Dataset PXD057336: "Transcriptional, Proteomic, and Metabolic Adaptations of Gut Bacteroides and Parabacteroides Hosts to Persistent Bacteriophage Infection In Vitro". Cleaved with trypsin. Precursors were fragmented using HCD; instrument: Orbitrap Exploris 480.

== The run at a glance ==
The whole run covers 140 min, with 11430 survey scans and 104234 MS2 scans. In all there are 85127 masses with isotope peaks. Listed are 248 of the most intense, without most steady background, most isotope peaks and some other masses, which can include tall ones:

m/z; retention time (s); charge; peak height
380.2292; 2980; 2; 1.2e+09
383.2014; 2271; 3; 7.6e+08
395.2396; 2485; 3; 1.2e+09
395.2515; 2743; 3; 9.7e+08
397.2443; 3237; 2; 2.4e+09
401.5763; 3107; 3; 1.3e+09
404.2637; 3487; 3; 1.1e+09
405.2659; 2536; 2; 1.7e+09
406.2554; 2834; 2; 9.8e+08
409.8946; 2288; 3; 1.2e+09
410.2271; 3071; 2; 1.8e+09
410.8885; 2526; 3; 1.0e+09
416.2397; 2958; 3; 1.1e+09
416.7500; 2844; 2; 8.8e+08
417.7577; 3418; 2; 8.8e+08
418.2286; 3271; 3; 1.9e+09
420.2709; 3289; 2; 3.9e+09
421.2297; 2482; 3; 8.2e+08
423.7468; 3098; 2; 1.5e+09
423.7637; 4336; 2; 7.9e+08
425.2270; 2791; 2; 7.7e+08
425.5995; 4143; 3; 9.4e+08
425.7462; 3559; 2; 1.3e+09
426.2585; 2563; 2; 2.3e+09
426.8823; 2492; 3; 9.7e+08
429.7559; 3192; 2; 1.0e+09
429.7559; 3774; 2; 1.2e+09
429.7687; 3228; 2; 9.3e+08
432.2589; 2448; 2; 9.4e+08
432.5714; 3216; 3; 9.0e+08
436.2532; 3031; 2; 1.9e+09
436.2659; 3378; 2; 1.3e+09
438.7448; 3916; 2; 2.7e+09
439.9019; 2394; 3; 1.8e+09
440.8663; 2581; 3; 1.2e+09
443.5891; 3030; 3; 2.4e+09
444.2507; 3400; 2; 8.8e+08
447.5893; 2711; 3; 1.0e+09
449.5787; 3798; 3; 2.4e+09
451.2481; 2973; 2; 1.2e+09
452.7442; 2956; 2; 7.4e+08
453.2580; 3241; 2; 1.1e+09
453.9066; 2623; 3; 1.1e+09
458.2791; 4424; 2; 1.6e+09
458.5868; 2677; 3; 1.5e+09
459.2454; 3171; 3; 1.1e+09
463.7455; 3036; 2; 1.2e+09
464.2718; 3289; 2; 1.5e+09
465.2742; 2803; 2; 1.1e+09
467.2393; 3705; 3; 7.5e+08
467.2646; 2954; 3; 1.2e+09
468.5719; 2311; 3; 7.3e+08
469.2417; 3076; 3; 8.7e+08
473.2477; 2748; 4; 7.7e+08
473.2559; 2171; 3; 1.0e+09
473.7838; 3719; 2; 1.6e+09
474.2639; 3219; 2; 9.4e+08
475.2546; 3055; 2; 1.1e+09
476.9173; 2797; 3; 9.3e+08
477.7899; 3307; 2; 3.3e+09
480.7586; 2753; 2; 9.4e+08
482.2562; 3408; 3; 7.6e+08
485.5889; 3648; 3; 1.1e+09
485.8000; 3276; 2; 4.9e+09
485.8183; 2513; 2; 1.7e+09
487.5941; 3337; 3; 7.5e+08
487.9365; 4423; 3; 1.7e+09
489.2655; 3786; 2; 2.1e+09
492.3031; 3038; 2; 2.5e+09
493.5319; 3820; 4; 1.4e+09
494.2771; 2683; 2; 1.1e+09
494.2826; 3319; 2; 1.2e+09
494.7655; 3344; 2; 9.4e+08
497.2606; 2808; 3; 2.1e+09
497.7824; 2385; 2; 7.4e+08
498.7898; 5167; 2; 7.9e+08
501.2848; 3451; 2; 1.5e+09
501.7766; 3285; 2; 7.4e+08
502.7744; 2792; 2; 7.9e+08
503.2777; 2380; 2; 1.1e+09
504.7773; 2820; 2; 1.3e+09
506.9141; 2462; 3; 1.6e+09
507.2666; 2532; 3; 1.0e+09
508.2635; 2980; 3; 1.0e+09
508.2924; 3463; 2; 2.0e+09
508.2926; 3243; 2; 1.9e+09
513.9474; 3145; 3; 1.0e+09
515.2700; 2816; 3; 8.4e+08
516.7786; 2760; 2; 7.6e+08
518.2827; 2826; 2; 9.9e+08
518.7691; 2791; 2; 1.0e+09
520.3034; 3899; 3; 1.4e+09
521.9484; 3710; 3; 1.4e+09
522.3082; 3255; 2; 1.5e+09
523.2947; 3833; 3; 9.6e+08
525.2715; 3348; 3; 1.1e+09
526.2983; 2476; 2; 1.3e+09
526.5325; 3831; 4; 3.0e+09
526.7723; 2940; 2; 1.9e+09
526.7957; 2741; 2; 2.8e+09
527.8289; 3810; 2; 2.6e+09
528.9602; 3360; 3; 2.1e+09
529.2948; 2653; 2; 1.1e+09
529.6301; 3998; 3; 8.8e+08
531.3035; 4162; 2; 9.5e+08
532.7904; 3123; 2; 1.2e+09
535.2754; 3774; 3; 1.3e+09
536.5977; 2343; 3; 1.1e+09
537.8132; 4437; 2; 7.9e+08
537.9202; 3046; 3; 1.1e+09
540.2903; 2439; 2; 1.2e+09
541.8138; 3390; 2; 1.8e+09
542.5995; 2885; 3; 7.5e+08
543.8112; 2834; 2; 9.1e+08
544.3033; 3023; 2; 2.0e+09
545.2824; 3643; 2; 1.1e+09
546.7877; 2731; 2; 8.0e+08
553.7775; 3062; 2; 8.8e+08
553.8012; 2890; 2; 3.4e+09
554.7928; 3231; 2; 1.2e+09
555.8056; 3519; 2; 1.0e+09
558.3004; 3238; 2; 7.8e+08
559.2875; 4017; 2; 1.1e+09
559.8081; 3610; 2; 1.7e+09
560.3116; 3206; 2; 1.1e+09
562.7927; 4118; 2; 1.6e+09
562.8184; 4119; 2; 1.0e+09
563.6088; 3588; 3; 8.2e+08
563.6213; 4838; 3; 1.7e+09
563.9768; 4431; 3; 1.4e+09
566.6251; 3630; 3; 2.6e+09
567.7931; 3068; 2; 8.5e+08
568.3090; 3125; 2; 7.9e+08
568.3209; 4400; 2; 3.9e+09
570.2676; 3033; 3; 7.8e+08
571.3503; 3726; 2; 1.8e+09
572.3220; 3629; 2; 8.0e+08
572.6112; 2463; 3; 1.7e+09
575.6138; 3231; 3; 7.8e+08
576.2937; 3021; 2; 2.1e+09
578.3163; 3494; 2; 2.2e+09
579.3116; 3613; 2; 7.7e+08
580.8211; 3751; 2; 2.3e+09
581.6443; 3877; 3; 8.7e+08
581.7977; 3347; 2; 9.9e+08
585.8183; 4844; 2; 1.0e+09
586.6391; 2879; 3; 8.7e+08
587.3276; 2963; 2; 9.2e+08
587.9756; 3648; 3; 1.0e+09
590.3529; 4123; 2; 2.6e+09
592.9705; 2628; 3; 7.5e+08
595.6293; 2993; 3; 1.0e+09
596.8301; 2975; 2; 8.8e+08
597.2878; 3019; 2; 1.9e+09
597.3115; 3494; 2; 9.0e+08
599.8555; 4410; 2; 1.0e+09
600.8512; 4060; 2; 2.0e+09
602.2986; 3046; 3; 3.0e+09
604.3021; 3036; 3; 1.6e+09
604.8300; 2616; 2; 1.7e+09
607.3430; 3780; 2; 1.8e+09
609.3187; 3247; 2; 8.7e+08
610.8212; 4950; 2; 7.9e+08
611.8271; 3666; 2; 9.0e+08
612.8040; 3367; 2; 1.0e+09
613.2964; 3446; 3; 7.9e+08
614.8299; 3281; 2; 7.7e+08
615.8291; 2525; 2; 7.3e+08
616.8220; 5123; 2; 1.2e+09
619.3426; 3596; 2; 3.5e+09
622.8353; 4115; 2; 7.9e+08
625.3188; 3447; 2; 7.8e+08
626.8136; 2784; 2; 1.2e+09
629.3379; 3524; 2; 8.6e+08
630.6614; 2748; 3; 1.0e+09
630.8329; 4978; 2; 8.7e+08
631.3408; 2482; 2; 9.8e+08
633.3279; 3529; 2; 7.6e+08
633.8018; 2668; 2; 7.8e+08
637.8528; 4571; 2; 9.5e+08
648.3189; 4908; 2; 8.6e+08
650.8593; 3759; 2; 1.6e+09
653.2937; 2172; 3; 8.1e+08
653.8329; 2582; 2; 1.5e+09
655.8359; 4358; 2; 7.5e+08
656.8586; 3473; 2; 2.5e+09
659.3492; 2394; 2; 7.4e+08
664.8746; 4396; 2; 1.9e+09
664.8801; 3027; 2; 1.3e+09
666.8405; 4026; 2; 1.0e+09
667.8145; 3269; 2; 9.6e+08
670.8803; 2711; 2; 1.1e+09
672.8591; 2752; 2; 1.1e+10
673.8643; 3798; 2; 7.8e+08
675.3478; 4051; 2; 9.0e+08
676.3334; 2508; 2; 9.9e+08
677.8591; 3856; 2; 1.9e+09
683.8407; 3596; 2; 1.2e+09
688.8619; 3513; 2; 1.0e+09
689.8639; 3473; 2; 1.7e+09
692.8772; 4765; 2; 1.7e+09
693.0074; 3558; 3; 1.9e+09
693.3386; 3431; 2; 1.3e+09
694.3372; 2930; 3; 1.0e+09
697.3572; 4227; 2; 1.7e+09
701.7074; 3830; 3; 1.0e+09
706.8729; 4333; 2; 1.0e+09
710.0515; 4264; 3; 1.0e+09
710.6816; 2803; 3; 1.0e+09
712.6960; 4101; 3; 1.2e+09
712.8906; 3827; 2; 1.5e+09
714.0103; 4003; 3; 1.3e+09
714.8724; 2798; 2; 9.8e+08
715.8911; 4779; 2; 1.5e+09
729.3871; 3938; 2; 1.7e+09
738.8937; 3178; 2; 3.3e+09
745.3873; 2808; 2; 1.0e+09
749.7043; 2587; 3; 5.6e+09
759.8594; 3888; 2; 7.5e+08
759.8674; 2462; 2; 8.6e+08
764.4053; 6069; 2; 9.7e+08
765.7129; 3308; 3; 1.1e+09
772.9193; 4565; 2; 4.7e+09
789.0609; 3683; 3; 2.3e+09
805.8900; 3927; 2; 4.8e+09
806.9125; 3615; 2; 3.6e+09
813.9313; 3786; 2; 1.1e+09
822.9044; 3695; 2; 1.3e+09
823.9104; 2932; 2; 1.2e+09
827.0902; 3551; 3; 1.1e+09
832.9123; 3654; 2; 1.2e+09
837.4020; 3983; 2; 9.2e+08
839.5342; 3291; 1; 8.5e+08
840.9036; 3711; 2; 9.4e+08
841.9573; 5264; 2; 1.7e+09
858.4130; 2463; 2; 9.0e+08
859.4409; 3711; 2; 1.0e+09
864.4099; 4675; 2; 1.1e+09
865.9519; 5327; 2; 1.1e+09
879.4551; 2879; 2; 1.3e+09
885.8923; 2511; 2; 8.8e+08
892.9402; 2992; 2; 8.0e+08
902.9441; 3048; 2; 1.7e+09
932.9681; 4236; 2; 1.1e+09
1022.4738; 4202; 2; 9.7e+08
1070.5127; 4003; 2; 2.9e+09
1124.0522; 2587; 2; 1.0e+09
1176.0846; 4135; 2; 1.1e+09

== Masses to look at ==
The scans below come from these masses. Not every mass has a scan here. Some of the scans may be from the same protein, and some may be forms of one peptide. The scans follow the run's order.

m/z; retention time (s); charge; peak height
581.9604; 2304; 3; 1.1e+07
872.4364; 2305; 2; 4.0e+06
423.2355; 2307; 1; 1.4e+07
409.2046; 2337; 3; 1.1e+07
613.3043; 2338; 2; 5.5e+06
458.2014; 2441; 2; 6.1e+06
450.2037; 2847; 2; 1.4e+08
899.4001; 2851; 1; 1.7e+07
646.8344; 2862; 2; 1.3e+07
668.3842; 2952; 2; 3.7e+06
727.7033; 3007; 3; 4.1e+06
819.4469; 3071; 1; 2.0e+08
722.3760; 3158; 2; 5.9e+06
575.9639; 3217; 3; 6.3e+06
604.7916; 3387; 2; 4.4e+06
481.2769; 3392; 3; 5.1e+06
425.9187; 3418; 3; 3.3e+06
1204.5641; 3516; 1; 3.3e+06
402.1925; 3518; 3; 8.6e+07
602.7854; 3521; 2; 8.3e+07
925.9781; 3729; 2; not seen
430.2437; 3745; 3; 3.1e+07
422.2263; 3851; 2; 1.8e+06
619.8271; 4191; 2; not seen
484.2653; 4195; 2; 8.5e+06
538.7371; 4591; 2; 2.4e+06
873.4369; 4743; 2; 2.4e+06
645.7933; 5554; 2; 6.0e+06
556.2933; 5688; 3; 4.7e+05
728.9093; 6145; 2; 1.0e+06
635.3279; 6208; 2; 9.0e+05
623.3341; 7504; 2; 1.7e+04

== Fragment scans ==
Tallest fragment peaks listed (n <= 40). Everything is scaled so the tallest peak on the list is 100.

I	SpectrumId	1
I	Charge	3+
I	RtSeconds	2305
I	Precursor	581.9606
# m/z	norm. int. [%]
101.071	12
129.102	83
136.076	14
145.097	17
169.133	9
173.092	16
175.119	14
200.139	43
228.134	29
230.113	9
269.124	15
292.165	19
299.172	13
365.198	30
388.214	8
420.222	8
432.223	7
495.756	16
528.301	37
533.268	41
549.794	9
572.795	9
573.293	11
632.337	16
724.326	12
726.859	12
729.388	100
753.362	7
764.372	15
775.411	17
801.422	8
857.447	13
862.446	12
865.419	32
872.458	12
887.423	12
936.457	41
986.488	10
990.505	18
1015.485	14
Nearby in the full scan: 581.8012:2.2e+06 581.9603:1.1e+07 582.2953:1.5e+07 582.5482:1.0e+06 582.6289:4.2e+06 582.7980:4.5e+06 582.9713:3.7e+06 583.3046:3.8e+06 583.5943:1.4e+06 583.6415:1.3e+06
Likeliest peptide: YKPGNPTEQPVTQER (99%)
Protein: Patatin (DWZ95_19990, A0A415MZU1, Bacteroides intestinalis)
Explained peaks:
| m/z | ion |
|---|---|
| 101.071 | immonium Q |
| 136.076 | immonium Y |
| 175.119 | y1 |
| 269.124 | PGN internal |
| 292.165 | b2 |
| 365.198 | y6^2 |
| 420.222 | y7-H2O^2 |
| 432.223 | y3 |
| 533.268 | y4 |
| 632.337 | y5 |
| 726.859 | y13^2 |
| 729.388 | y6 |
| 857.447 | y7 |
| 887.423 | b8 |
| 986.488 | y8 |
| 1015.485 | b9 |
Looks chimeric with: NLATSQM[Oxidation]VQR (2+), giving b2 228.134, b3 299.172, y6 764.372, y7 865.419, y8 936.457

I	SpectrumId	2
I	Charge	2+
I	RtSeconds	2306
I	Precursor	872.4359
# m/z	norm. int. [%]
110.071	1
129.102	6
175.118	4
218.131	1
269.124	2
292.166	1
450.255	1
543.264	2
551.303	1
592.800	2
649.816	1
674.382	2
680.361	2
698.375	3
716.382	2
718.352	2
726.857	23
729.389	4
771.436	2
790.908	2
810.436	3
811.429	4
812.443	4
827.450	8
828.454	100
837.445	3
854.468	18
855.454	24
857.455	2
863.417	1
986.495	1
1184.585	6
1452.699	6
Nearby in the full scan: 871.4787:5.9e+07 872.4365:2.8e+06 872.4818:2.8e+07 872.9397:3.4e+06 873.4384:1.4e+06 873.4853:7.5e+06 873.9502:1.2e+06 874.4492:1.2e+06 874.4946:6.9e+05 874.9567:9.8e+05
The same neutral mass as scan 1, in a different charge state and at about the same time. Shared peaks include that scan's b2, y1, y6, y7, y8 and y13^2.
Likeliest peptide: YKPGNPTEQPVTQER (99%)
Protein: Patatin (DWZ95_19990, A0A415MZU1, Bacteroides intestinalis)
Explained peaks:
| m/z | ion |
|---|---|
| 175.118 | y1 |
| 269.124 | PGN internal |
| 292.166 | b2 |
| 543.264 | b5-NH3 |
| 592.800 | y10^2 |
| 649.816 | y11^2 |
| 718.352 | y13-NH3^2 |
| 726.857 | y13^2 |
| 729.389 | y6 |
| 790.908 | y14^2 |
| 857.455 | y7 |
| 863.417 | precursor-H2O^2 |
| 986.495 | y8 |
| 1184.585 | y10 |
| 1452.699 | y13 |

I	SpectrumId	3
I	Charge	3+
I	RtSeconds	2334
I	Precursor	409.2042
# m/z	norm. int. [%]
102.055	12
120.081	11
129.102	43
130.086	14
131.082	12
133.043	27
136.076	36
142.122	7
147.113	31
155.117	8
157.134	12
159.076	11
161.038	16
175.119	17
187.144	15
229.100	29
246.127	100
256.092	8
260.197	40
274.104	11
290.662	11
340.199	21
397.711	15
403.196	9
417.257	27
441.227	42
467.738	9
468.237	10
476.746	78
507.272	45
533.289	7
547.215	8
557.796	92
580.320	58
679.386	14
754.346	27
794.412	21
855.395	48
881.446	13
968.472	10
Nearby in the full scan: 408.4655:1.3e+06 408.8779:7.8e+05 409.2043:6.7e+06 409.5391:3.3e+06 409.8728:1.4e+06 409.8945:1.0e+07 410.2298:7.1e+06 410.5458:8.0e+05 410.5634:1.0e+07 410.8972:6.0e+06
Likeliest peptide: C[Carbamidomethyl]IASDVYNKR (99%)
Protein: Patatin (DWZ95_19990, A0A415MZU1, Bacteroides intestinalis)
Explained peaks:
| m/z | ion |
|---|---|
| 131.082 | AS-CO internal |
| 133.043 | a1 |
| 136.076 | immonium Y |
| 159.076 | AS internal |
| 175.119 | y1 |
| 246.127 | a2 |
| 256.092 | ASD-H2O internal |
| 274.104 | ASD internal |
| 290.662 | y4^2 |
| 340.199 | y5^2 |
| 397.711 | y6^2 |
| 403.196 | precursor-H2O^3 |
| 417.257 | y3 |
| 441.227 | y7^2 |
| 467.738 | y8-H2O^2 |
| 468.237 | y8-H2O^2 isotope |
| 476.746 | y8^2 |
| 533.289 | y9^2 |
| 547.215 | b5 |
| 580.320 | y4 |
| 679.386 | y5 |
| 794.412 | y6 |
| 881.446 | y7 |

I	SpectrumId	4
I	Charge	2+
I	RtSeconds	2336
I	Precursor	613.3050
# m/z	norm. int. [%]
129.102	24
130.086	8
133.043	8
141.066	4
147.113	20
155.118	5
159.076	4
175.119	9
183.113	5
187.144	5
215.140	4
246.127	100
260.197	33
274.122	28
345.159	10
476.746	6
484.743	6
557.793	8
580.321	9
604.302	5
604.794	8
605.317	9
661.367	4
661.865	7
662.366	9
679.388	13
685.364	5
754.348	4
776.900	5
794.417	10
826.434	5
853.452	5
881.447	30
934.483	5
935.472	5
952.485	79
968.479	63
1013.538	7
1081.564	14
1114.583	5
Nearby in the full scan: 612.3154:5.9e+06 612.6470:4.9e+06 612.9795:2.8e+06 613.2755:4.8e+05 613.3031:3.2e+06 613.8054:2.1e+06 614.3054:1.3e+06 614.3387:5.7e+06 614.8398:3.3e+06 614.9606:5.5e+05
The same neutral mass as scan 3, at another charge and at about the same time. Recurring here: that scan's y1, y4, y5, y6, y7 and y8^2.
Likeliest peptide: C[Carbamidomethyl]IASDVYNKR (99%)
Protein: Patatin (DWZ95_19990, A0A415MZU1, Bacteroides intestinalis)
Explained peaks:
| m/z | ion |
|---|---|
| 133.043 | a1 |
| 141.066 | AS-H2O internal |
| 159.076 | AS internal |
| 175.119 | y1 |
| 246.127 | a2 |
| 274.122 | b2 |
| 345.159 | b3 |
| 476.746 | y8^2 |
| 580.321 | y4 |
| 604.302 | precursor-H2O^2 |
| 604.794 | precursor-NH3^2 |
| 662.366 | y5-NH3 |
| 679.388 | y5 |
| 794.417 | y6 |
| 881.447 | y7 |
| 934.483 | y8-H2O |
| 952.485 | y8 |

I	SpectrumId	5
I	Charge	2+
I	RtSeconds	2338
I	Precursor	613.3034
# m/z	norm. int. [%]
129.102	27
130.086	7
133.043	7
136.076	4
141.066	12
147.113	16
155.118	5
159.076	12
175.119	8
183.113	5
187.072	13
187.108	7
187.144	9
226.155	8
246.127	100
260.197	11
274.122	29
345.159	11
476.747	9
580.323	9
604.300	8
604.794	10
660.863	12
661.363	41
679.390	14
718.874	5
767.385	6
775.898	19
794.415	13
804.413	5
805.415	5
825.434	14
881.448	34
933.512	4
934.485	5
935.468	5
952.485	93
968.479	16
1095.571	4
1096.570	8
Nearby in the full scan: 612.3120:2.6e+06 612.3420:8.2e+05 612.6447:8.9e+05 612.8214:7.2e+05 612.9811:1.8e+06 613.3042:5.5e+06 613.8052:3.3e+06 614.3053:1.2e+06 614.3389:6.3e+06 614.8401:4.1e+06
Same neutral mass as scan 3, at another charge and at about the same time. Recurring here: that scan's y1, y4, y5, y6, y7 and y8^2.
Likeliest peptide: C[Carbamidomethyl]IASDVYNKR (99%)
Protein: Patatin (DWZ95_19990, A0A415MZU1, Bacteroides intestinalis)
Explained peaks:
| m/z | ion |
|---|---|
| 133.043 | a1 |
| 136.076 | immonium Y |
| 141.066 | AS-H2O internal |
| 159.076 | AS internal |
| 175.119 | y1 |
| 246.127 | a2 |
| 274.122 | b2 |
| 345.159 | b3 |
| 476.747 | y8^2 |
| 580.323 | y4 |
| 604.300 | precursor-H2O^2 |
| 604.794 | precursor-NH3^2 |
| 679.390 | y5 |
| 794.415 | y6 |
| 881.448 | y7 |
| 952.485 | y8 |

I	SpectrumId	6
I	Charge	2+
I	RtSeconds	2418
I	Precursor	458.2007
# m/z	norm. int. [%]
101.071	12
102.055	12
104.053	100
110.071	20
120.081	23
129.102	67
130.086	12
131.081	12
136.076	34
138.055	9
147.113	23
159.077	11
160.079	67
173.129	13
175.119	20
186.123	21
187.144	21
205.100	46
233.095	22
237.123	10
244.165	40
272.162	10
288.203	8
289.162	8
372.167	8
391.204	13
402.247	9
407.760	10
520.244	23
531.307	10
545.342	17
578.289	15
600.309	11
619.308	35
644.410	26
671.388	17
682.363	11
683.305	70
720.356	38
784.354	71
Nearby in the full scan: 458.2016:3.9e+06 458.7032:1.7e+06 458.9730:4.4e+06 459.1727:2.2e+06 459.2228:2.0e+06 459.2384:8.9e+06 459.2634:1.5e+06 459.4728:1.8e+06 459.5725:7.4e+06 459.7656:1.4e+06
Likeliest peptide: MTYEM[Oxidation]PK (99%)
Protein: Superoxide dismutase (DW712_20810, A0A3E4KTU0, Bacteroides intestinalis)
Explained peaks:
| m/z | ion |
|---|---|
| 102.055 | immonium E |
| 104.053 | immonium M |
| 129.102 | y1-H2O |
| 130.086 | y1-NH3 |
| 136.076 | immonium Y |
| 147.113 | y1 |
| 205.100 | a2 |
| 233.095 | b2 |
| 244.165 | y2 |
| 391.204 | y3 |
| 520.244 | y4 |
| 619.308 | y5-CH4SO |
| 683.305 | y5 |
| 720.356 | y6-CH4SO |
| 784.354 | y6 |

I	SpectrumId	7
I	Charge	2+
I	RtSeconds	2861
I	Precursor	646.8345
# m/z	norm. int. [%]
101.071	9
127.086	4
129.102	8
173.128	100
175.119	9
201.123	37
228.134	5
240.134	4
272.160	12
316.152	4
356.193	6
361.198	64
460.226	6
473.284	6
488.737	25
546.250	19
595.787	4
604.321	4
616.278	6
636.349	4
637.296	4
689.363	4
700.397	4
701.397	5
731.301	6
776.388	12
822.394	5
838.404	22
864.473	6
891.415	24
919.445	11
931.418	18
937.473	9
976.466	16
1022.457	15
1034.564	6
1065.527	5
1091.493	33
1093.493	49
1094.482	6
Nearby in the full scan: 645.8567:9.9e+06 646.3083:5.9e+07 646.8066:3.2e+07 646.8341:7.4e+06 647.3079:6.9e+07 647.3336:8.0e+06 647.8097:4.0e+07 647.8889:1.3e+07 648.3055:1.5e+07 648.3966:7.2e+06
Likeliest peptide: LNQVSDVQAYR (90%)
Protein: Cytosine-specific methyltransferase (dcm, A0AAQ0LR12, Bacteroides intestinalis)
Explained peaks:
| m/z | ion |
|---|---|
| 101.071 | immonium Q |
| 175.119 | y1 |
| 228.134 | b2 |
| 356.193 | b3 |
| 636.349 | y5 |
| 838.404 | y7 |
| 937.473 | y8 |
| 1065.527 | y9 |

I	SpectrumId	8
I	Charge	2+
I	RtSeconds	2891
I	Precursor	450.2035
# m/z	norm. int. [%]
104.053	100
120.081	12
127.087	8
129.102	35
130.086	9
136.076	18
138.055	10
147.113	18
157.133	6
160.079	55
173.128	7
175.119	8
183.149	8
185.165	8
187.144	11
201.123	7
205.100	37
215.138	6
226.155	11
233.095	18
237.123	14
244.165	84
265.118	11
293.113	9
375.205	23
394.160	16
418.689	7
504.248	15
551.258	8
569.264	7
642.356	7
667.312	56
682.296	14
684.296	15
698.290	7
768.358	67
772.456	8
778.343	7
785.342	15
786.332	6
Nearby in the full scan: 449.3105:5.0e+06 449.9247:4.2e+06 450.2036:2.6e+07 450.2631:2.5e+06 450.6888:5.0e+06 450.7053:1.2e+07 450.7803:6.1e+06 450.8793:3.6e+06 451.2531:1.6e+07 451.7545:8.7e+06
Against scan 6, the neutral mass is about 15.99 Da lighter. Recurring here: that scan's b2, y1 and y2. Moved by the same mass: that scan's y3 to 375.205, y4 to 504.248, y5 to 667.312, y6 to 768.358.
Likeliest peptide: MTYEMPK (99%)
Protein: Superoxide dismutase (DW712_20810, A0A3E4KTU0, Bacteroides intestinalis)
Explained peaks:
| m/z | ion |
|---|---|
| 104.053 | immonium M |
| 129.102 | y1-H2O |
| 130.086 | y1-NH3 |
| 136.076 | immonium Y |
| 147.113 | y1 |
| 205.100 | a2 |
| 226.155 | y2-H2O |
| 233.095 | b2 |
| 237.123 | TY-CO internal |
| 244.165 | y2 |
| 265.118 | TY internal |
| 293.113 | YE internal |
| 375.205 | y3 |
| 394.160 | TYE internal |
| 504.248 | y4 |
| 667.312 | y5 |
| 768.358 | y6 |

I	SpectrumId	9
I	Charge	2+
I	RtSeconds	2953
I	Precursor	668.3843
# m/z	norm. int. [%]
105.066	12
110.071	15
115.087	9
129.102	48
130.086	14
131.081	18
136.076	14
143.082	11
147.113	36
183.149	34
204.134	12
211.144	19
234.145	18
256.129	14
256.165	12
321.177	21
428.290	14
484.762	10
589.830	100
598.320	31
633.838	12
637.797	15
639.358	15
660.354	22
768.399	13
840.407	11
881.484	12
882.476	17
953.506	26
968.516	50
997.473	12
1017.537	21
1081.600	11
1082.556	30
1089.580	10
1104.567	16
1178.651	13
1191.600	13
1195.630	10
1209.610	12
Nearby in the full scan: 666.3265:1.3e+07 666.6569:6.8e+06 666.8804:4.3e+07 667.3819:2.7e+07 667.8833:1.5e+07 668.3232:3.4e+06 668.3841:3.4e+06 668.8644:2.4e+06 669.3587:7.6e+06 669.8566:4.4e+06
Likeliest peptide: KGEFTTTLPTLK (60%); or RVVFTMGKGGVGK (10%)
More than one peptide fits the precursor and some of the fragments.
Protein: Beta-galactosidase (bga_3, A0A174VID8, Bacteroides thetaiotaomicron), if the peptide is right
Explained peaks, taking the likeliest candidate:
| m/z | ion |
|---|---|
| 129.102 | y1-H2O |
| 130.086 | y1-NH3 |
| 147.113 | y1 |
Looks chimeric with: SAPISLEHGLQGK (2+), giving y2 204.134, b3 256.129, y6 639.358, y7 768.399, y8 881.484, y9 968.516, y10 1081.600, y11 1178.651

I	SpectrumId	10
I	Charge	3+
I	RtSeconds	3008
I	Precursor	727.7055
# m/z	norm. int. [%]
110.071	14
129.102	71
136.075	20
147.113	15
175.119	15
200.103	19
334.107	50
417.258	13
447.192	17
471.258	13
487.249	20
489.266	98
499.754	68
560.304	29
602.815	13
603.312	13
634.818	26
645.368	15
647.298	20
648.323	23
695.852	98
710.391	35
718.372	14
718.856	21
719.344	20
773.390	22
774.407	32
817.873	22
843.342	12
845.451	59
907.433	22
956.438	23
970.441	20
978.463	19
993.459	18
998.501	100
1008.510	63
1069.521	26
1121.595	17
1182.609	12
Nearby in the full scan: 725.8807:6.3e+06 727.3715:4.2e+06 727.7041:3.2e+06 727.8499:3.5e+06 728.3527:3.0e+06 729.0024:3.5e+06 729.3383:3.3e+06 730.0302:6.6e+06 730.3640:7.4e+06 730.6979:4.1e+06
Likeliest peptide: YYKDGSEILIPQSDGKNPR via the M+1 peak (90%)
Protein: Cytosine-specific methyltransferase (dcm, A0AAQ0LR12, Bacteroides intestinalis)
Explained peaks:
| m/z | ion |
|---|---|
| 136.075 | immonium Y |
| 175.119 | y1 |
| 499.754 | y9^2 |
| 695.852 | b12-NH3^2 |
| 773.390 | y7 |
| 956.438 | b8 |
| 998.501 | y9 |
| 1069.521 | b9 |
| 1182.609 | b10 |

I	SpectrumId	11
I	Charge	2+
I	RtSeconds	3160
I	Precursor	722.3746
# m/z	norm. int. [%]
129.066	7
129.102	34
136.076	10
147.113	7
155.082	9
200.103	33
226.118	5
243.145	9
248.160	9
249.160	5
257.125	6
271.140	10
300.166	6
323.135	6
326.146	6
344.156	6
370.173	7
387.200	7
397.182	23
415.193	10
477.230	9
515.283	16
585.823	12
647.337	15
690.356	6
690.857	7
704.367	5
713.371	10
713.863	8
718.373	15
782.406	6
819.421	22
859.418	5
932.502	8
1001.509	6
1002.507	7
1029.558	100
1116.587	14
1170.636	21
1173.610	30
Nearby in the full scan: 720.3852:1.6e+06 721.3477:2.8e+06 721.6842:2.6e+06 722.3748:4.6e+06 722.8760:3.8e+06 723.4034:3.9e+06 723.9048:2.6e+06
Likeliest peptide: AGAAGSPLTAGINDTK (99%)
Protein: histidine kinase (tmoS_3, A0A6N2R4S5, Bacteroides intestinalis)
Explained peaks:
| m/z | ion |
|---|---|
| 129.066 | b2 |
| 129.102 | y1-H2O |
| 147.113 | y1 |
| 200.103 | b3 |
| 243.145 | a4 |
| 248.160 | y2 |
| 257.125 | GAAG internal |
| 271.140 | b4 |
| 387.200 | a6 |
| 397.182 | b6-H2O |
| 415.193 | b6 |
| 477.230 | y4 |
| 515.283 | y10^2 |
| 647.337 | y6 |
| 713.371 | precursor-H2O^2 |
| 713.863 | precursor-NH3^2 |
| 718.373 | y7 |
| 819.421 | y8 |
| 932.502 | y9 |
| 1029.558 | y10 |
| 1116.587 | y11 |
| 1173.610 | y12 |

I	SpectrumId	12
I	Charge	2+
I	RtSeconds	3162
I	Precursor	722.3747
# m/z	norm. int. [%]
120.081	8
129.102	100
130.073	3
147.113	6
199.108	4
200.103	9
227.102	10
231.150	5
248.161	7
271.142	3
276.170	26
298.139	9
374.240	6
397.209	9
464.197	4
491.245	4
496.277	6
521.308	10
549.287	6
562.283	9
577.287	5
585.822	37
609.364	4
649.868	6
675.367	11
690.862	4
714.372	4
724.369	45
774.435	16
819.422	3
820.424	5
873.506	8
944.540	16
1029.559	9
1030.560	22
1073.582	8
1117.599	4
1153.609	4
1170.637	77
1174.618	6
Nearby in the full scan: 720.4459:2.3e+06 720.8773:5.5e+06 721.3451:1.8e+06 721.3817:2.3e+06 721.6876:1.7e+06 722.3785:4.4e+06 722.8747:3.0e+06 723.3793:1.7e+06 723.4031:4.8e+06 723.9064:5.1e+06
Same precursor as scan 11 and at about the same time. The peaks in common include that scan's b3, b4, y1, y2, y8 and y10.
Likeliest peptide: AGAAGSPLTAGINDTK (90%)
Protein: histidine kinase (tmoS_3, A0A6N2R4S5, Bacteroides intestinalis)
Explained peaks:
| m/z | ion |
|---|---|
| 129.102 | y1-H2O |
| 147.113 | y1 |
| 200.103 | b3 |
| 248.161 | y2 |
| 271.142 | b4 |
| 819.422 | y8 |
| 1029.559 | y10 |

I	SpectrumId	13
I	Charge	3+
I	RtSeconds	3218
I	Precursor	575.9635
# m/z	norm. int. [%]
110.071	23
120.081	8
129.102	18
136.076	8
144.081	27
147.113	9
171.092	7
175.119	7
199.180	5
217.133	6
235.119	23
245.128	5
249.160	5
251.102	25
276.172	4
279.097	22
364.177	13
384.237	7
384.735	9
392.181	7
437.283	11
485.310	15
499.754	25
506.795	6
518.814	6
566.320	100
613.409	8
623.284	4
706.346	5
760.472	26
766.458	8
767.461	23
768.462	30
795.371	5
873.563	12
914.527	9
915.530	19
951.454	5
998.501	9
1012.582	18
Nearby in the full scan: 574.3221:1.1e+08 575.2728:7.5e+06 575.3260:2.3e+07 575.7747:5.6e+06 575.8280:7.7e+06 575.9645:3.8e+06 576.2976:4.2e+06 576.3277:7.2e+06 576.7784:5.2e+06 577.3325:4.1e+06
Likeliest peptide: DGSEILIPQSDGKNPR (60%)
Protein: Cytosine-specific methyltransferase (dcm, A0AAQ0LR12, Bacteroides intestinalis), if the peptide is right
Explained peaks:
| m/z | ion |
|---|---|
| 175.119 | y1 |
| 499.754 | y9^2 |
| 998.501 | y9 |

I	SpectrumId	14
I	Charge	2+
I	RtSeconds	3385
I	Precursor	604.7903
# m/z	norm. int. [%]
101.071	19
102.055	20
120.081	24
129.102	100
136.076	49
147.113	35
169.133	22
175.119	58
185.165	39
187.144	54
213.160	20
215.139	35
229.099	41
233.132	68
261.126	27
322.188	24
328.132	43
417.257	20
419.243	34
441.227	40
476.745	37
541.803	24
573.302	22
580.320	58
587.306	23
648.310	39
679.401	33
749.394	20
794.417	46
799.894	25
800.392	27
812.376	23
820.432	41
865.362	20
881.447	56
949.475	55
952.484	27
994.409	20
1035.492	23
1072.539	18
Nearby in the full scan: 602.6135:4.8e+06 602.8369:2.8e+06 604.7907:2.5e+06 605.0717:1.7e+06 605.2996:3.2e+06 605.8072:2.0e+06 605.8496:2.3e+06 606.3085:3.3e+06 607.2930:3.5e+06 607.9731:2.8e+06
Compared with scan 3, this peptide measures about 17.02 Da lighter. Shared peaks include scan 3's y1, y3, y4, y6, y7, y7^2 and y8^2.
Likeliest peptide: C[Pyro-carbamidomethyl]IASDVYNKR (75%)
Protein: Patatin (DWZ95_19990, A0A415MZU1, Bacteroides intestinalis), if the peptide is right
Explained peaks:
| m/z | ion |
|---|---|
| 136.076 | immonium Y |
| 175.119 | y1 |
| 229.099 | a2 |
| 328.132 | b3 |
| 417.257 | y3 |
| 441.227 | y7^2 |
| 476.745 | y8^2 |
| 580.320 | y4 |
| 794.417 | y6 |
| 881.447 | y7 |
| 952.484 | y8 |

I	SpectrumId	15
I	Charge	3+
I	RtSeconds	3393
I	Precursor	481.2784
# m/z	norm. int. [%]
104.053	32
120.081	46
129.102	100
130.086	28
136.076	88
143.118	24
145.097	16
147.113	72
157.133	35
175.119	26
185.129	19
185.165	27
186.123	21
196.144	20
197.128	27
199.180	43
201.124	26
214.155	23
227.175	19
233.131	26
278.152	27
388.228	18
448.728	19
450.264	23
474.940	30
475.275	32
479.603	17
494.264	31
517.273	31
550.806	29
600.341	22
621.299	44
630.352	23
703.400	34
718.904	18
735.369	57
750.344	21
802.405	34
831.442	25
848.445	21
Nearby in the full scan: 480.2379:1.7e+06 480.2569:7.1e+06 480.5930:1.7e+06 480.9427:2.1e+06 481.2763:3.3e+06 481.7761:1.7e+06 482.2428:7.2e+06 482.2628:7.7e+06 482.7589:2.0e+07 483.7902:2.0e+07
Likeliest peptide: QIVLGKGDLGDAVR via the M+1 peak (99%)
Protein: Patatin (DWZ95_19990, A0A415MZU1, Bacteroides intestinalis)
Explained peaks:
| m/z | ion |
|---|---|
| 175.119 | y1 |
| 214.155 | a2 |
| 474.940 | precursor-H2O^3 |
| 475.275 | precursor-H2O^3 isotope |
| 494.264 | y10^2 |
| 517.273 | y5 |
| 550.806 | y11^2 |
| 600.341 | y12^2 |
| 630.352 | y6 |
| 802.405 | y8 |

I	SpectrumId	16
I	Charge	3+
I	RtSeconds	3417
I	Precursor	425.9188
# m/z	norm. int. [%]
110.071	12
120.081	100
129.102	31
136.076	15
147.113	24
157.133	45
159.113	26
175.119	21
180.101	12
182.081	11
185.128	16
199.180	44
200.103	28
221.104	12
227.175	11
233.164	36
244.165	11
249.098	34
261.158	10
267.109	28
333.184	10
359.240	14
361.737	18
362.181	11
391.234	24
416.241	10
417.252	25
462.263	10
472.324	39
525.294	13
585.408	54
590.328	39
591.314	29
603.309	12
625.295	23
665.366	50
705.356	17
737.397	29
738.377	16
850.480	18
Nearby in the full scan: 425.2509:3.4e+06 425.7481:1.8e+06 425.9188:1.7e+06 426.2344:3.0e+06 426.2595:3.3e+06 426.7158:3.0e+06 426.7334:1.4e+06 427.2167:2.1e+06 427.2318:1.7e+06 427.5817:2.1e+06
Likeliest peptide: LIAQIFTGKER (99%)
Protein: Patatin (DWZ95_19990, A0A415MZU1, Bacteroides intestinalis)
Explained peaks:
| m/z | ion |
|---|---|
| 120.081 | immonium F |
| 175.119 | y1 |
| 199.180 | a2 |
| 227.175 | b2 |
| 525.294 | y9^2 |
| 590.328 | y5 |
| 737.397 | y6 |
| 850.480 | y7 |

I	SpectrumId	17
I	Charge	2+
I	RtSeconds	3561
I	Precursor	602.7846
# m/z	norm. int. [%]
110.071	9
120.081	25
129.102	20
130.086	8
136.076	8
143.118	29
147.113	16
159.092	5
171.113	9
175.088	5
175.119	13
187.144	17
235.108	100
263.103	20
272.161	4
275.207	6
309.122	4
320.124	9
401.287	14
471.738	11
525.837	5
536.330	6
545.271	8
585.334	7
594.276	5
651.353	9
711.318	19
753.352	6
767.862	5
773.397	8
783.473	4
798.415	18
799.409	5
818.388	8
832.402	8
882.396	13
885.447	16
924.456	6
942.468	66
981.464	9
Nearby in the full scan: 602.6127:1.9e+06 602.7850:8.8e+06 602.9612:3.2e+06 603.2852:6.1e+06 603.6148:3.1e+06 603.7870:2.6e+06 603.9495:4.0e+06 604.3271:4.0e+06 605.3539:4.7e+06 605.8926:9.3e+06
Likeliest peptide: DFGSFDNFKK (99%)
Protein: Superoxide dismutase (DW712_20810, A0A3E4KTU0, Bacteroides intestinalis)
Explained peaks:
| m/z | ion |
|---|---|
| 120.081 | immonium F |
| 129.102 | y1-H2O |
| 130.086 | y1-NH3 |
| 147.113 | y1 |
| 235.108 | a2 |
| 263.103 | b2 |
| 275.207 | y2 |
| 320.124 | b3 |
| 471.738 | y8^2 |
| 545.271 | y9^2 |
| 594.276 | precursor-NH3^2 |
| 798.415 | y6 |
| 885.447 | y7 |
| 924.456 | y8-H2O |
| 942.468 | y8 |

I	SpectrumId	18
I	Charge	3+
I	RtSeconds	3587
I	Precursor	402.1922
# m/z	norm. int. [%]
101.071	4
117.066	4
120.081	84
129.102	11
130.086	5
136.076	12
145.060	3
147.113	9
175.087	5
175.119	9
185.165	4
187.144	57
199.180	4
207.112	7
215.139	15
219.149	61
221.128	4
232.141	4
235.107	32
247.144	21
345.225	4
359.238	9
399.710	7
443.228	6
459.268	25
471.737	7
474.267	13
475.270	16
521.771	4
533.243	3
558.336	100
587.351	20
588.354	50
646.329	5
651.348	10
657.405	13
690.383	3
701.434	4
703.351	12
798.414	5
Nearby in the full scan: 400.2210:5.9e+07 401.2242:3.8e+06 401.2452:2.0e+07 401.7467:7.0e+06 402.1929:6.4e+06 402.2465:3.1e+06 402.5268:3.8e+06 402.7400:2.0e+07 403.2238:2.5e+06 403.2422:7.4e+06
The same neutral mass as scan 17, at another charge and at about the same time. Recurring here: scan 17's y1, y6 and y8^2.
Likeliest peptide: DFGSFDNFKK (99%)
Protein: Superoxide dismutase (DW712_20810, A0A3E4KTU0, Bacteroides intestinalis)
Explained peaks:
| m/z | ion |
|---|---|
| 120.081 | immonium F |
| 129.102 | y1-H2O |
| 130.086 | y1-NH3 |
| 147.113 | y1 |
| 235.107 | a2 |
| 399.710 | y6^2 |
| 443.228 | y7^2 |
| 471.737 | y8^2 |
| 651.348 | y5 |
| 798.414 | y6 |
Looks chimeric with: FVVNIGR (2+), giving y1 175.119, y2 232.141, b2 247.144, y3 345.225, y4 459.268, y5 558.336, y6 657.405

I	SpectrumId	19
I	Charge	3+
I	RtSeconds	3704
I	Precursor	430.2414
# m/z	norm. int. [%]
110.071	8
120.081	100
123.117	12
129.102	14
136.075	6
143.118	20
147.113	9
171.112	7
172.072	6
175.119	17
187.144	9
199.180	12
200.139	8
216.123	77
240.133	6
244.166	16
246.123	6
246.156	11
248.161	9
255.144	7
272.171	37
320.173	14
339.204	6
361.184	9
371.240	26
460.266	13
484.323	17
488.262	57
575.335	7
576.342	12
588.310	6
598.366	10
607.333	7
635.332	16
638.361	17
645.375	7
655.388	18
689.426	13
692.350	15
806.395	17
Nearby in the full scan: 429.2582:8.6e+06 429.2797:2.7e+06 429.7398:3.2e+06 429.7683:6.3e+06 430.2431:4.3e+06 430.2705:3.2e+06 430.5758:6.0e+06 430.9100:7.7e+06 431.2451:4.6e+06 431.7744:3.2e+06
Likeliest peptide: LNIGGAYITNPR (40%); or GIESNGIGLSLTK (10%)
More than one peptide fits the precursor and some of the fragments.
Protein: Outer membrane protein transport protein (OMPP1/FadL/TodX) (BILFYP9_03769, A0A6N2WTD3, Bacteroides intestinalis), if the peptide is right
Explained peaks, taking the likeliest candidate:
| m/z | ion |
|---|---|
| 136.075 | immonium Y |
| 175.119 | y1 |
| 200.139 | a2 |
| 255.144 | y2-NH3 |
| 272.171 | y2 |
| 588.310 | y11^2 |
Looks chimeric with: RYPAFGNLVPR (3+), giving b2 320.173, y3 371.240, y4 484.323, b4 488.262, y5 598.366, b5 635.332, y6 655.388, b6 692.350, b7 806.395

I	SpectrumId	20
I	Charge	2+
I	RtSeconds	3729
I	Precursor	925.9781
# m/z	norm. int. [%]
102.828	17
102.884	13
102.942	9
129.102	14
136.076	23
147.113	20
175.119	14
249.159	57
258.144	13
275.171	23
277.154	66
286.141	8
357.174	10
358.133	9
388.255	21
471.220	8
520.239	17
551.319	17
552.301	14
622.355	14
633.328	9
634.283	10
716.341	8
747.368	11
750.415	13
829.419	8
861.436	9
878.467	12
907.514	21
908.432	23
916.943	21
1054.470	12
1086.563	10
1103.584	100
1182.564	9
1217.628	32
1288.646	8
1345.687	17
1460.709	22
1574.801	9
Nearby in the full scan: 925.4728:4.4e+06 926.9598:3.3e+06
Likeliest peptide: IYIDGANPQQQAYIQK via the M+1 peak (99%)
Protein: Patatin (DWZ95_19990, A0A415MZU1, Bacteroides intestinalis)
Explained peaks:
| m/z | ion |
|---|---|
| 129.102 | y1-H2O |
| 136.076 | immonium Y |
| 147.113 | y1 |
| 249.159 | a2 |
| 258.144 | y2-NH3 |
| 275.171 | y2 |
| 277.154 | b2 |
| 286.141 | IDG internal |
| 357.174 | IDGA internal |
| 358.133 | DGAN internal |
| 388.255 | y3 |
| 551.319 | y4 |
| 552.301 | y9^2 |
| 622.355 | y5 |
| 633.328 | b6 |
| 716.341 | PQQQAY internal |
| 747.368 | b7 |
| 750.415 | y6 |
| 878.467 | y7 |
| 1086.563 | y9-NH3 |
| 1103.584 | y9 |
| 1217.628 | y10 |
| 1345.687 | y12 |
| 1460.709 | y13 |

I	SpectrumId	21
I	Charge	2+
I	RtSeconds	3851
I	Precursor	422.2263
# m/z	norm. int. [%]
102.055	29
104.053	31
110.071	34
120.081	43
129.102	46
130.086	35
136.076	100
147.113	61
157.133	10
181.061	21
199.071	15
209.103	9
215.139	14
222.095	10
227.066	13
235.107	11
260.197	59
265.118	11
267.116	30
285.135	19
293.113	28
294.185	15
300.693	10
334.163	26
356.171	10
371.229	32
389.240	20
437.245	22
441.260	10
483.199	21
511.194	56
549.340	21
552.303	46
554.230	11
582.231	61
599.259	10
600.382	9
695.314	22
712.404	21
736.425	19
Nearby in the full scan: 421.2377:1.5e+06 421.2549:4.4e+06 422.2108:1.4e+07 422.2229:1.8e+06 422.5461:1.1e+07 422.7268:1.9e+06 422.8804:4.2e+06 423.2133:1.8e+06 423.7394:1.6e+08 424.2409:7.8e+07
Likeliest peptide: MYALAFK (99%)
Protein: Cysteine desulfuration protein SufE (sufE, A0A6N2RJV9, Bacteroides intestinalis)
Explained peaks:
| m/z | ion |
|---|---|
| 104.053 | immonium M |
| 120.081 | immonium F |
| 129.102 | y1-H2O |
| 130.086 | y1-NH3 |
| 136.076 | immonium Y |
| 147.113 | y1 |
| 267.116 | a2 |
| 294.185 | y2 |
| 549.340 | y5 |
| 712.404 | y6 |

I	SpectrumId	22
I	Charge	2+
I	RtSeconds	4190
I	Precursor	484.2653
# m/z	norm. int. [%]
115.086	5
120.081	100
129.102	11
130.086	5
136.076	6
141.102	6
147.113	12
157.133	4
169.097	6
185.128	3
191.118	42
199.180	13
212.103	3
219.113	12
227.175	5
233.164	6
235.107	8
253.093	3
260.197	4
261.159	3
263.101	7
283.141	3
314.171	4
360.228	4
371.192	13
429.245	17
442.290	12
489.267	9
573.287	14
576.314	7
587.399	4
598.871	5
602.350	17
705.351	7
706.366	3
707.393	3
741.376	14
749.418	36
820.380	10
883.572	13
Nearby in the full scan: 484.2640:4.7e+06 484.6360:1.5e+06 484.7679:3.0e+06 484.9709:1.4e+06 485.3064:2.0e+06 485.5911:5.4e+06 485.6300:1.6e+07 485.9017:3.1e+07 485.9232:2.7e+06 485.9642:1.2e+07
Likeliest peptide: AFFLENVK (99%)
Protein: Cytosine-specific methyltransferase (dcm, A0AAQ0LR12, Bacteroides intestinalis)
Explained peaks:
| m/z | ion |
|---|---|
| 120.081 | immonium F |
| 129.102 | y1-H2O |
| 130.086 | y1-NH3 |
| 147.113 | y1 |
| 191.118 | a2 |
| 219.113 | b2 |
| 233.164 | FL-CO internal |
| 261.159 | FL internal |
| 489.267 | y4 |
| 602.350 | y5 |
| 749.418 | y6 |

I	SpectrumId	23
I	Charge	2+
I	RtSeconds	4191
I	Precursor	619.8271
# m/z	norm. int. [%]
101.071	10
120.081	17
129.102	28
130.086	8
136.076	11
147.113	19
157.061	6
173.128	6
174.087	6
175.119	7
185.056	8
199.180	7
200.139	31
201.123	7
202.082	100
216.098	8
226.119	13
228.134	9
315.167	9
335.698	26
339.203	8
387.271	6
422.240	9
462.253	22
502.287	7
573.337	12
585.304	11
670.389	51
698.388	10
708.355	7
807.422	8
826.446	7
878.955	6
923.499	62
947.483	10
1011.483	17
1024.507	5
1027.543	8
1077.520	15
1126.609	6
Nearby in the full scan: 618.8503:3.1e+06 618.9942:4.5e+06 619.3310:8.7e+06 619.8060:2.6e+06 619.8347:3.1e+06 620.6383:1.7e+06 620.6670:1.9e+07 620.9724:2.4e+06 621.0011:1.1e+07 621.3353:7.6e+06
Likeliest peptide: SNLPQLYFQK via the M+1 peak (90%)
Protein: Patatin (DWZ95_19990, A0A415MZU1, Bacteroides intestinalis)
Explained peaks:
| m/z | ion |
|---|---|
| 101.071 | immonium Q |
| 120.081 | immonium F |
| 129.102 | y1-H2O |
| 130.086 | y1-NH3 |
| 136.076 | immonium Y |
| 147.113 | y1 |
| 174.087 | a2 |
| 185.056 | b2-NH3 |
| 200.139 | NL-CO internal |
| 202.082 | b2 |
| 226.119 | PQ internal |
| 228.134 | NL internal |
| 315.167 | b3 |
| 339.203 | LPQ internal |
| 422.240 | y3 |
| 462.253 | y7^2 |
| 585.304 | y4 |
| 698.388 | y5 |
| 826.446 | y6 |
| 923.499 | y7 |

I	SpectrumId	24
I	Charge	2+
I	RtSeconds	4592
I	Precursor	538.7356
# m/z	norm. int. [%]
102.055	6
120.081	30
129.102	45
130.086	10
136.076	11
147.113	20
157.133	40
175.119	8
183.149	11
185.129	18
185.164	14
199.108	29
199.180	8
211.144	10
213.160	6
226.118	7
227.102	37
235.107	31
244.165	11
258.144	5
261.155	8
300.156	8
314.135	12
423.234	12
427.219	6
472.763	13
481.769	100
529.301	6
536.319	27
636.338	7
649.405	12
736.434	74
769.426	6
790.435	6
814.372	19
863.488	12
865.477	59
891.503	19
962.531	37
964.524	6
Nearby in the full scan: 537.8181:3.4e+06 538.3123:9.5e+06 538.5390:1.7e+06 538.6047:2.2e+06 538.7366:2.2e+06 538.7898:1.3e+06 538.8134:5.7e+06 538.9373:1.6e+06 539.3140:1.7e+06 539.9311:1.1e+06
Likeliest peptide: DFGSFDNFK (90%)
Protein: Superoxide dismutase (DW712_20810, A0A3E4KTU0, Bacteroides intestinalis)
Explained peaks:
| m/z | ion |
|---|---|
| 120.081 | immonium F |
| 129.102 | y1-H2O |
| 130.086 | y1-NH3 |
| 147.113 | y1 |
| 235.107 | a2 |
| 814.372 | y7 |
Looks chimeric with: IPESIITFR (2+), giving y1 175.119, b2 211.144, y3 423.234, b4 427.219, y4 536.319, y5 649.405, y6 736.434, y7 865.477, y8 962.531

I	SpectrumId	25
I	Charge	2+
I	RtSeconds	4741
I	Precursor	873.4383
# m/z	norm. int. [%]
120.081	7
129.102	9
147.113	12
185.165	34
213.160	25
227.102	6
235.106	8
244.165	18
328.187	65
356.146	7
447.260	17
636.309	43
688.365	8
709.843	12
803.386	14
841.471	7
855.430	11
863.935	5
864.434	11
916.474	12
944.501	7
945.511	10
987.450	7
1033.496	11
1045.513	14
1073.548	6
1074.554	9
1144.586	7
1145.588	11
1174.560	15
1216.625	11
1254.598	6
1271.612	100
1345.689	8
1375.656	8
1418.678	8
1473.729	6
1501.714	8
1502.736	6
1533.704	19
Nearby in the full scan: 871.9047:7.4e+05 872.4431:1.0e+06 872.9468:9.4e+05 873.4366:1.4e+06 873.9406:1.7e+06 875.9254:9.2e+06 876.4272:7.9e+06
Likeliest peptide: LVDFPEEIDEQNGIK (90%)
Protein: Cytosine-specific methyltransferase (dcm, A0AAQ0LR12, Bacteroides intestinalis)
Explained peaks:
| m/z | ion |
|---|---|
| 120.081 | immonium F |
| 129.102 | y1-H2O |
| 147.113 | y1 |
| 185.165 | a2 |
| 213.160 | b2 |
| 227.102 | PE internal |
| 328.187 | b3 |
| 356.146 | PEE internal |
| 636.309 | y11^2 |
| 688.365 | y6 |
| 709.843 | y12^2 |
| 803.386 | y7 |
| 864.434 | precursor-H2O^2 |
| 916.474 | y8 |
| 1045.513 | y9 |
| 1174.560 | y10 |
| 1271.612 | y11 |
| 1418.678 | y12 |
| 1533.704 | y13 |

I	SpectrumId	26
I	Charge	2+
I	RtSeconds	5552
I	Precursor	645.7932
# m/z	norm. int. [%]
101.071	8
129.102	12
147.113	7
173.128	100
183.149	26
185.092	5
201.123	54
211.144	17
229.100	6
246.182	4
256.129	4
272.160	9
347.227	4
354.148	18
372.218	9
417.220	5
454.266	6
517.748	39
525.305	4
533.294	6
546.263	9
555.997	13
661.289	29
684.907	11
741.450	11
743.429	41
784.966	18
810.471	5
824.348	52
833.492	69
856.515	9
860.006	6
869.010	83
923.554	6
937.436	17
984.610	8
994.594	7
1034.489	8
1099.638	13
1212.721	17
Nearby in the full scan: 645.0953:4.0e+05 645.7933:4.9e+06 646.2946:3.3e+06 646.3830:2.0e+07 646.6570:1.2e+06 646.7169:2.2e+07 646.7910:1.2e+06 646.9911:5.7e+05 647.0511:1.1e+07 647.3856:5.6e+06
Likeliest peptide: not identified
Some peaks fit a peptide that may have been co-isolated: TVAPSLGVLDKLPIGETVK (3+), giving y1 147.113, b2 201.123, y2 246.182, b3 272.160, y3 347.227, y5 533.294, y7 743.429, y8 856.515, y9 984.610, y10 1099.638, y11 1212.721

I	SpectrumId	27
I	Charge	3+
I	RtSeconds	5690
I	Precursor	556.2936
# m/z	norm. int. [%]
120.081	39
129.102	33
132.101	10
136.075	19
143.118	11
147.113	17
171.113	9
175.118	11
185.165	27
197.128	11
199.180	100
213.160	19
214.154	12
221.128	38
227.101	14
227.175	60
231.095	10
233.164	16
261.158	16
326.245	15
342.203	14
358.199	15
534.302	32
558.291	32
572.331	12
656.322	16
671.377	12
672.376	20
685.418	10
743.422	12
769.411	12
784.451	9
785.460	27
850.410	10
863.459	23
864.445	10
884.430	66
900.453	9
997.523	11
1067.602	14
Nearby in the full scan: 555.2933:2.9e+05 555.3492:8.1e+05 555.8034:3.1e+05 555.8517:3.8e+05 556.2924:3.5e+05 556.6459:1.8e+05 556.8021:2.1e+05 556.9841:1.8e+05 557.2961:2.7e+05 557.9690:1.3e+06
Likeliest peptide: no peptide assigned

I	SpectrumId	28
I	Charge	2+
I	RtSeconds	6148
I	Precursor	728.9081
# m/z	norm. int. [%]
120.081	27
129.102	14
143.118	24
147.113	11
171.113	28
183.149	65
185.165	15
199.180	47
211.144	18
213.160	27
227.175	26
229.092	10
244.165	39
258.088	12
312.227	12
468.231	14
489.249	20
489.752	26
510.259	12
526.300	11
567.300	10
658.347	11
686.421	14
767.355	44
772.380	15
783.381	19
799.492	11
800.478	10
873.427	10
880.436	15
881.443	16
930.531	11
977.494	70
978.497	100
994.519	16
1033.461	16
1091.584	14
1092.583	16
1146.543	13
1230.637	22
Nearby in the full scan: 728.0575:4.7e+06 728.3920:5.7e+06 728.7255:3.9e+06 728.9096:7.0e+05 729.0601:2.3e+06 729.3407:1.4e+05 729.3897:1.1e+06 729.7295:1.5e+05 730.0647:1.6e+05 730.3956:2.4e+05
Likeliest peptide: LLADNMISEIIPK (99%)
Protein: Patatin (DWZ95_19990, A0A415MZU1, Bacteroides intestinalis)
Explained peaks:
| m/z | ion |
|---|---|
| 129.102 | y1-H2O |
| 147.113 | y1 |
| 199.180 | a2 |
| 227.175 | b2 |
| 244.165 | y2 |
| 510.259 | b5-NH3 |
| 799.492 | y7 |
| 930.531 | y8 |
| 1230.637 | y11 |
Looks chimeric with: AVLGANPC[Carbamidomethyl]PIVIPIGAEESFK (3+), giving b2 171.113, b6 526.300, y7 767.355, b8 783.381, b9 880.436, y9 977.494, b11 1092.583

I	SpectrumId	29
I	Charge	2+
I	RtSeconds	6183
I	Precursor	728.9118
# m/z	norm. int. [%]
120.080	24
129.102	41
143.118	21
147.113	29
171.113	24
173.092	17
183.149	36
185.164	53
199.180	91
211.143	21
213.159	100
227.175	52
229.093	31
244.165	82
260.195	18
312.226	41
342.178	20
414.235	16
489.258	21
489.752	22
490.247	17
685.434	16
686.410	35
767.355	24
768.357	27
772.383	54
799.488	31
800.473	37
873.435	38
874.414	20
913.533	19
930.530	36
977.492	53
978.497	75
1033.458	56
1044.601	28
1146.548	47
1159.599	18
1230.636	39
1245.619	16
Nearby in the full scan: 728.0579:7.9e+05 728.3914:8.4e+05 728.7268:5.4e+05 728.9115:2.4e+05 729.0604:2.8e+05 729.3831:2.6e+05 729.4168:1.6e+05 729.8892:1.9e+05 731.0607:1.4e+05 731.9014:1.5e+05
The same precursor as scan 28. Shared peaks include scan 28's b2, y1, y2, y7, y8 and y11.
Likeliest peptide: LLADNMISEIIPK (90%)
Protein: Patatin (DWZ95_19990, A0A415MZU1, Bacteroides intestinalis)
Explained peaks:
| m/z | ion |
|---|---|
| 129.102 | y1-H2O |
| 147.113 | y1 |
| 199.180 | a2 |
| 227.175 | b2 |
| 244.165 | y2 |
| 686.410 | y6 |
| 799.488 | y7 |
| 930.530 | y8 |
| 1159.599 | y10 |
| 1230.636 | y11 |

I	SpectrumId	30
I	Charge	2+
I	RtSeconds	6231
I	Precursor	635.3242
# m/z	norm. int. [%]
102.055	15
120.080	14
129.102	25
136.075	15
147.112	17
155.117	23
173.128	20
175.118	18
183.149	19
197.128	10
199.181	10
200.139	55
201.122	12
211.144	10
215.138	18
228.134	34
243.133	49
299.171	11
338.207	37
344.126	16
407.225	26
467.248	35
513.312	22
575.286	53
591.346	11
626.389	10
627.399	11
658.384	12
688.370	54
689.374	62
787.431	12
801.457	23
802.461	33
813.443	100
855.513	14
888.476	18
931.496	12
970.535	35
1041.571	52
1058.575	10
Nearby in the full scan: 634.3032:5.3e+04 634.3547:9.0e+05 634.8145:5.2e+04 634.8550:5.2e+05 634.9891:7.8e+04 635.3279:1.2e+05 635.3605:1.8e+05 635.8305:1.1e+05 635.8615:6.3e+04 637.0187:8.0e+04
Likeliest peptide: unassigned

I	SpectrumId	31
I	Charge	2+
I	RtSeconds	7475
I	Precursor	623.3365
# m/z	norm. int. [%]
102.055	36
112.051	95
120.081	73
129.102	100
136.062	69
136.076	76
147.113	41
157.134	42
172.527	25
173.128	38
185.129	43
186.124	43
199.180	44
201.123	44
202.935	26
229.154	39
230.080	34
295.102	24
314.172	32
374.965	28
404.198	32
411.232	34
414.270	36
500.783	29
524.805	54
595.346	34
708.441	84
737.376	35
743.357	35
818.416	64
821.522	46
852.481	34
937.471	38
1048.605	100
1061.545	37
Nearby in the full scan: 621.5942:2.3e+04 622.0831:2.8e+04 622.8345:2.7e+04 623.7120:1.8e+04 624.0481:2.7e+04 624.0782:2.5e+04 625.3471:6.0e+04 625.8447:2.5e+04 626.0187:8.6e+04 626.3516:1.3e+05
Likeliest peptide: unassigned

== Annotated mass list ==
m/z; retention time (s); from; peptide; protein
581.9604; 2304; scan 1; YKPGNPTEQPVTQER; Patatin (A0A415MZU1)
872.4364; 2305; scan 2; YKPGNPTEQPVTQER; Patatin (A0A415MZU1)
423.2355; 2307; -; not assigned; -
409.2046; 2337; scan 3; C[Carbamidomethyl]IASDVYNKR; Patatin (A0A415MZU1)
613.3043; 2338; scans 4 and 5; C[Carbamidomethyl]IASDVYNKR; Patatin (A0A415MZU1)
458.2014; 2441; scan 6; MTYEM[Oxidation]PK; Superoxide dismutase (A0A3E4KTU0)
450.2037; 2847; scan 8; MTYEMPK; Superoxide dismutase (A0A3E4KTU0)
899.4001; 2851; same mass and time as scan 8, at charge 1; MTYEMPK; Superoxide dismutase (A0A3E4KTU0)
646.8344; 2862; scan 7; LNQVSDVQAYR; dcm
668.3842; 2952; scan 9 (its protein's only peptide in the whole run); KGEFTTTLPTLK (uncertain); Beta-galactosidase (A0A174VID8), if the peptide is right (rests on one peptide)
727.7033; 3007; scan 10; YYKDGSEILIPQSDGKNPR via the M+1 peak; dcm
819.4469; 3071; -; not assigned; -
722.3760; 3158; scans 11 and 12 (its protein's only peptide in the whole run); AGAAGSPLTAGINDTK; histidine kinase (A0A6N2R4S5) (rests on one peptide)
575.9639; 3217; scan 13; DGSEILIPQSDGKNPR (uncertain); dcm, if the peptide is right
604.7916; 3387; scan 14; C[Pyro-carbamidomethyl]IASDVYNKR (uncertain); Patatin (A0A415MZU1), if the peptide is right
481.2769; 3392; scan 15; QIVLGKGDLGDAVR via the M+1 peak; Patatin (A0A415MZU1)
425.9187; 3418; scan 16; LIAQIFTGKER; Patatin (A0A415MZU1)
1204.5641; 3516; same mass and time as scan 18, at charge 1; DFGSFDNFKK; Superoxide dismutase (A0A3E4KTU0)
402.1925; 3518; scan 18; DFGSFDNFKK; Superoxide dismutase (A0A3E4KTU0)
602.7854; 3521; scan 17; DFGSFDNFKK; Superoxide dismutase (A0A3E4KTU0)
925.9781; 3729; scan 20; IYIDGANPQQQAYIQK via the M+1 peak; Patatin (A0A415MZU1)
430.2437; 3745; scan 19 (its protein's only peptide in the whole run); LNIGGAYITNPR (only a guess); Outer membrane protein transport protein (OMPP1/FadL/TodX) (A0A6N2WTD3), if the peptide is right (rests on one peptide)
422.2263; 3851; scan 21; MYALAFK; sufE
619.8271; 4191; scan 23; SNLPQLYFQK via the M+1 peak; Patatin (A0A415MZU1)
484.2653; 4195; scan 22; AFFLENVK; dcm
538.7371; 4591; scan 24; DFGSFDNFK; Superoxide dismutase (A0A3E4KTU0)
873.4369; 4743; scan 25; LVDFPEEIDEQNGIK; dcm
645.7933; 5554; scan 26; not assigned; -
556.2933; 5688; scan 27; not assigned; -
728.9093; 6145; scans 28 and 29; LLADNMISEIIPK; Patatin (A0A415MZU1)
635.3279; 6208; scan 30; not assigned; -
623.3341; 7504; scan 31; not assigned; -

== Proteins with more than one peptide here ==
- Scans 1, 2, 3, 4, 5, 15, 16, 20, 23, 28 and 29: 7 peptides of Patatin (DWZ95_19990, A0A415MZU1, Bacteroides intestinalis). These scans cover residues 165-188, 326-351, 373-385 and 575-600 of its 763 residues. Scan 14 may belong here too.
- Scans 6, 8, 17, 18 and 24: 3 peptides of Superoxide dismutase (DW712_20810, A0A3E4KTU0, Bacteroides intestinalis). These scans cover residues 5-11 and 106-115 of its 198 residues.
- Scans 7, 10, 22 and 25: 4 peptides of Cytosine-specific methyltransferase (dcm, A0AAQ0LR12, Bacteroides intestinalis). These scans cover residues 13-27, 227-234, 359-377 and 396-406 of its 431 residues. Scan 13 may belong here too.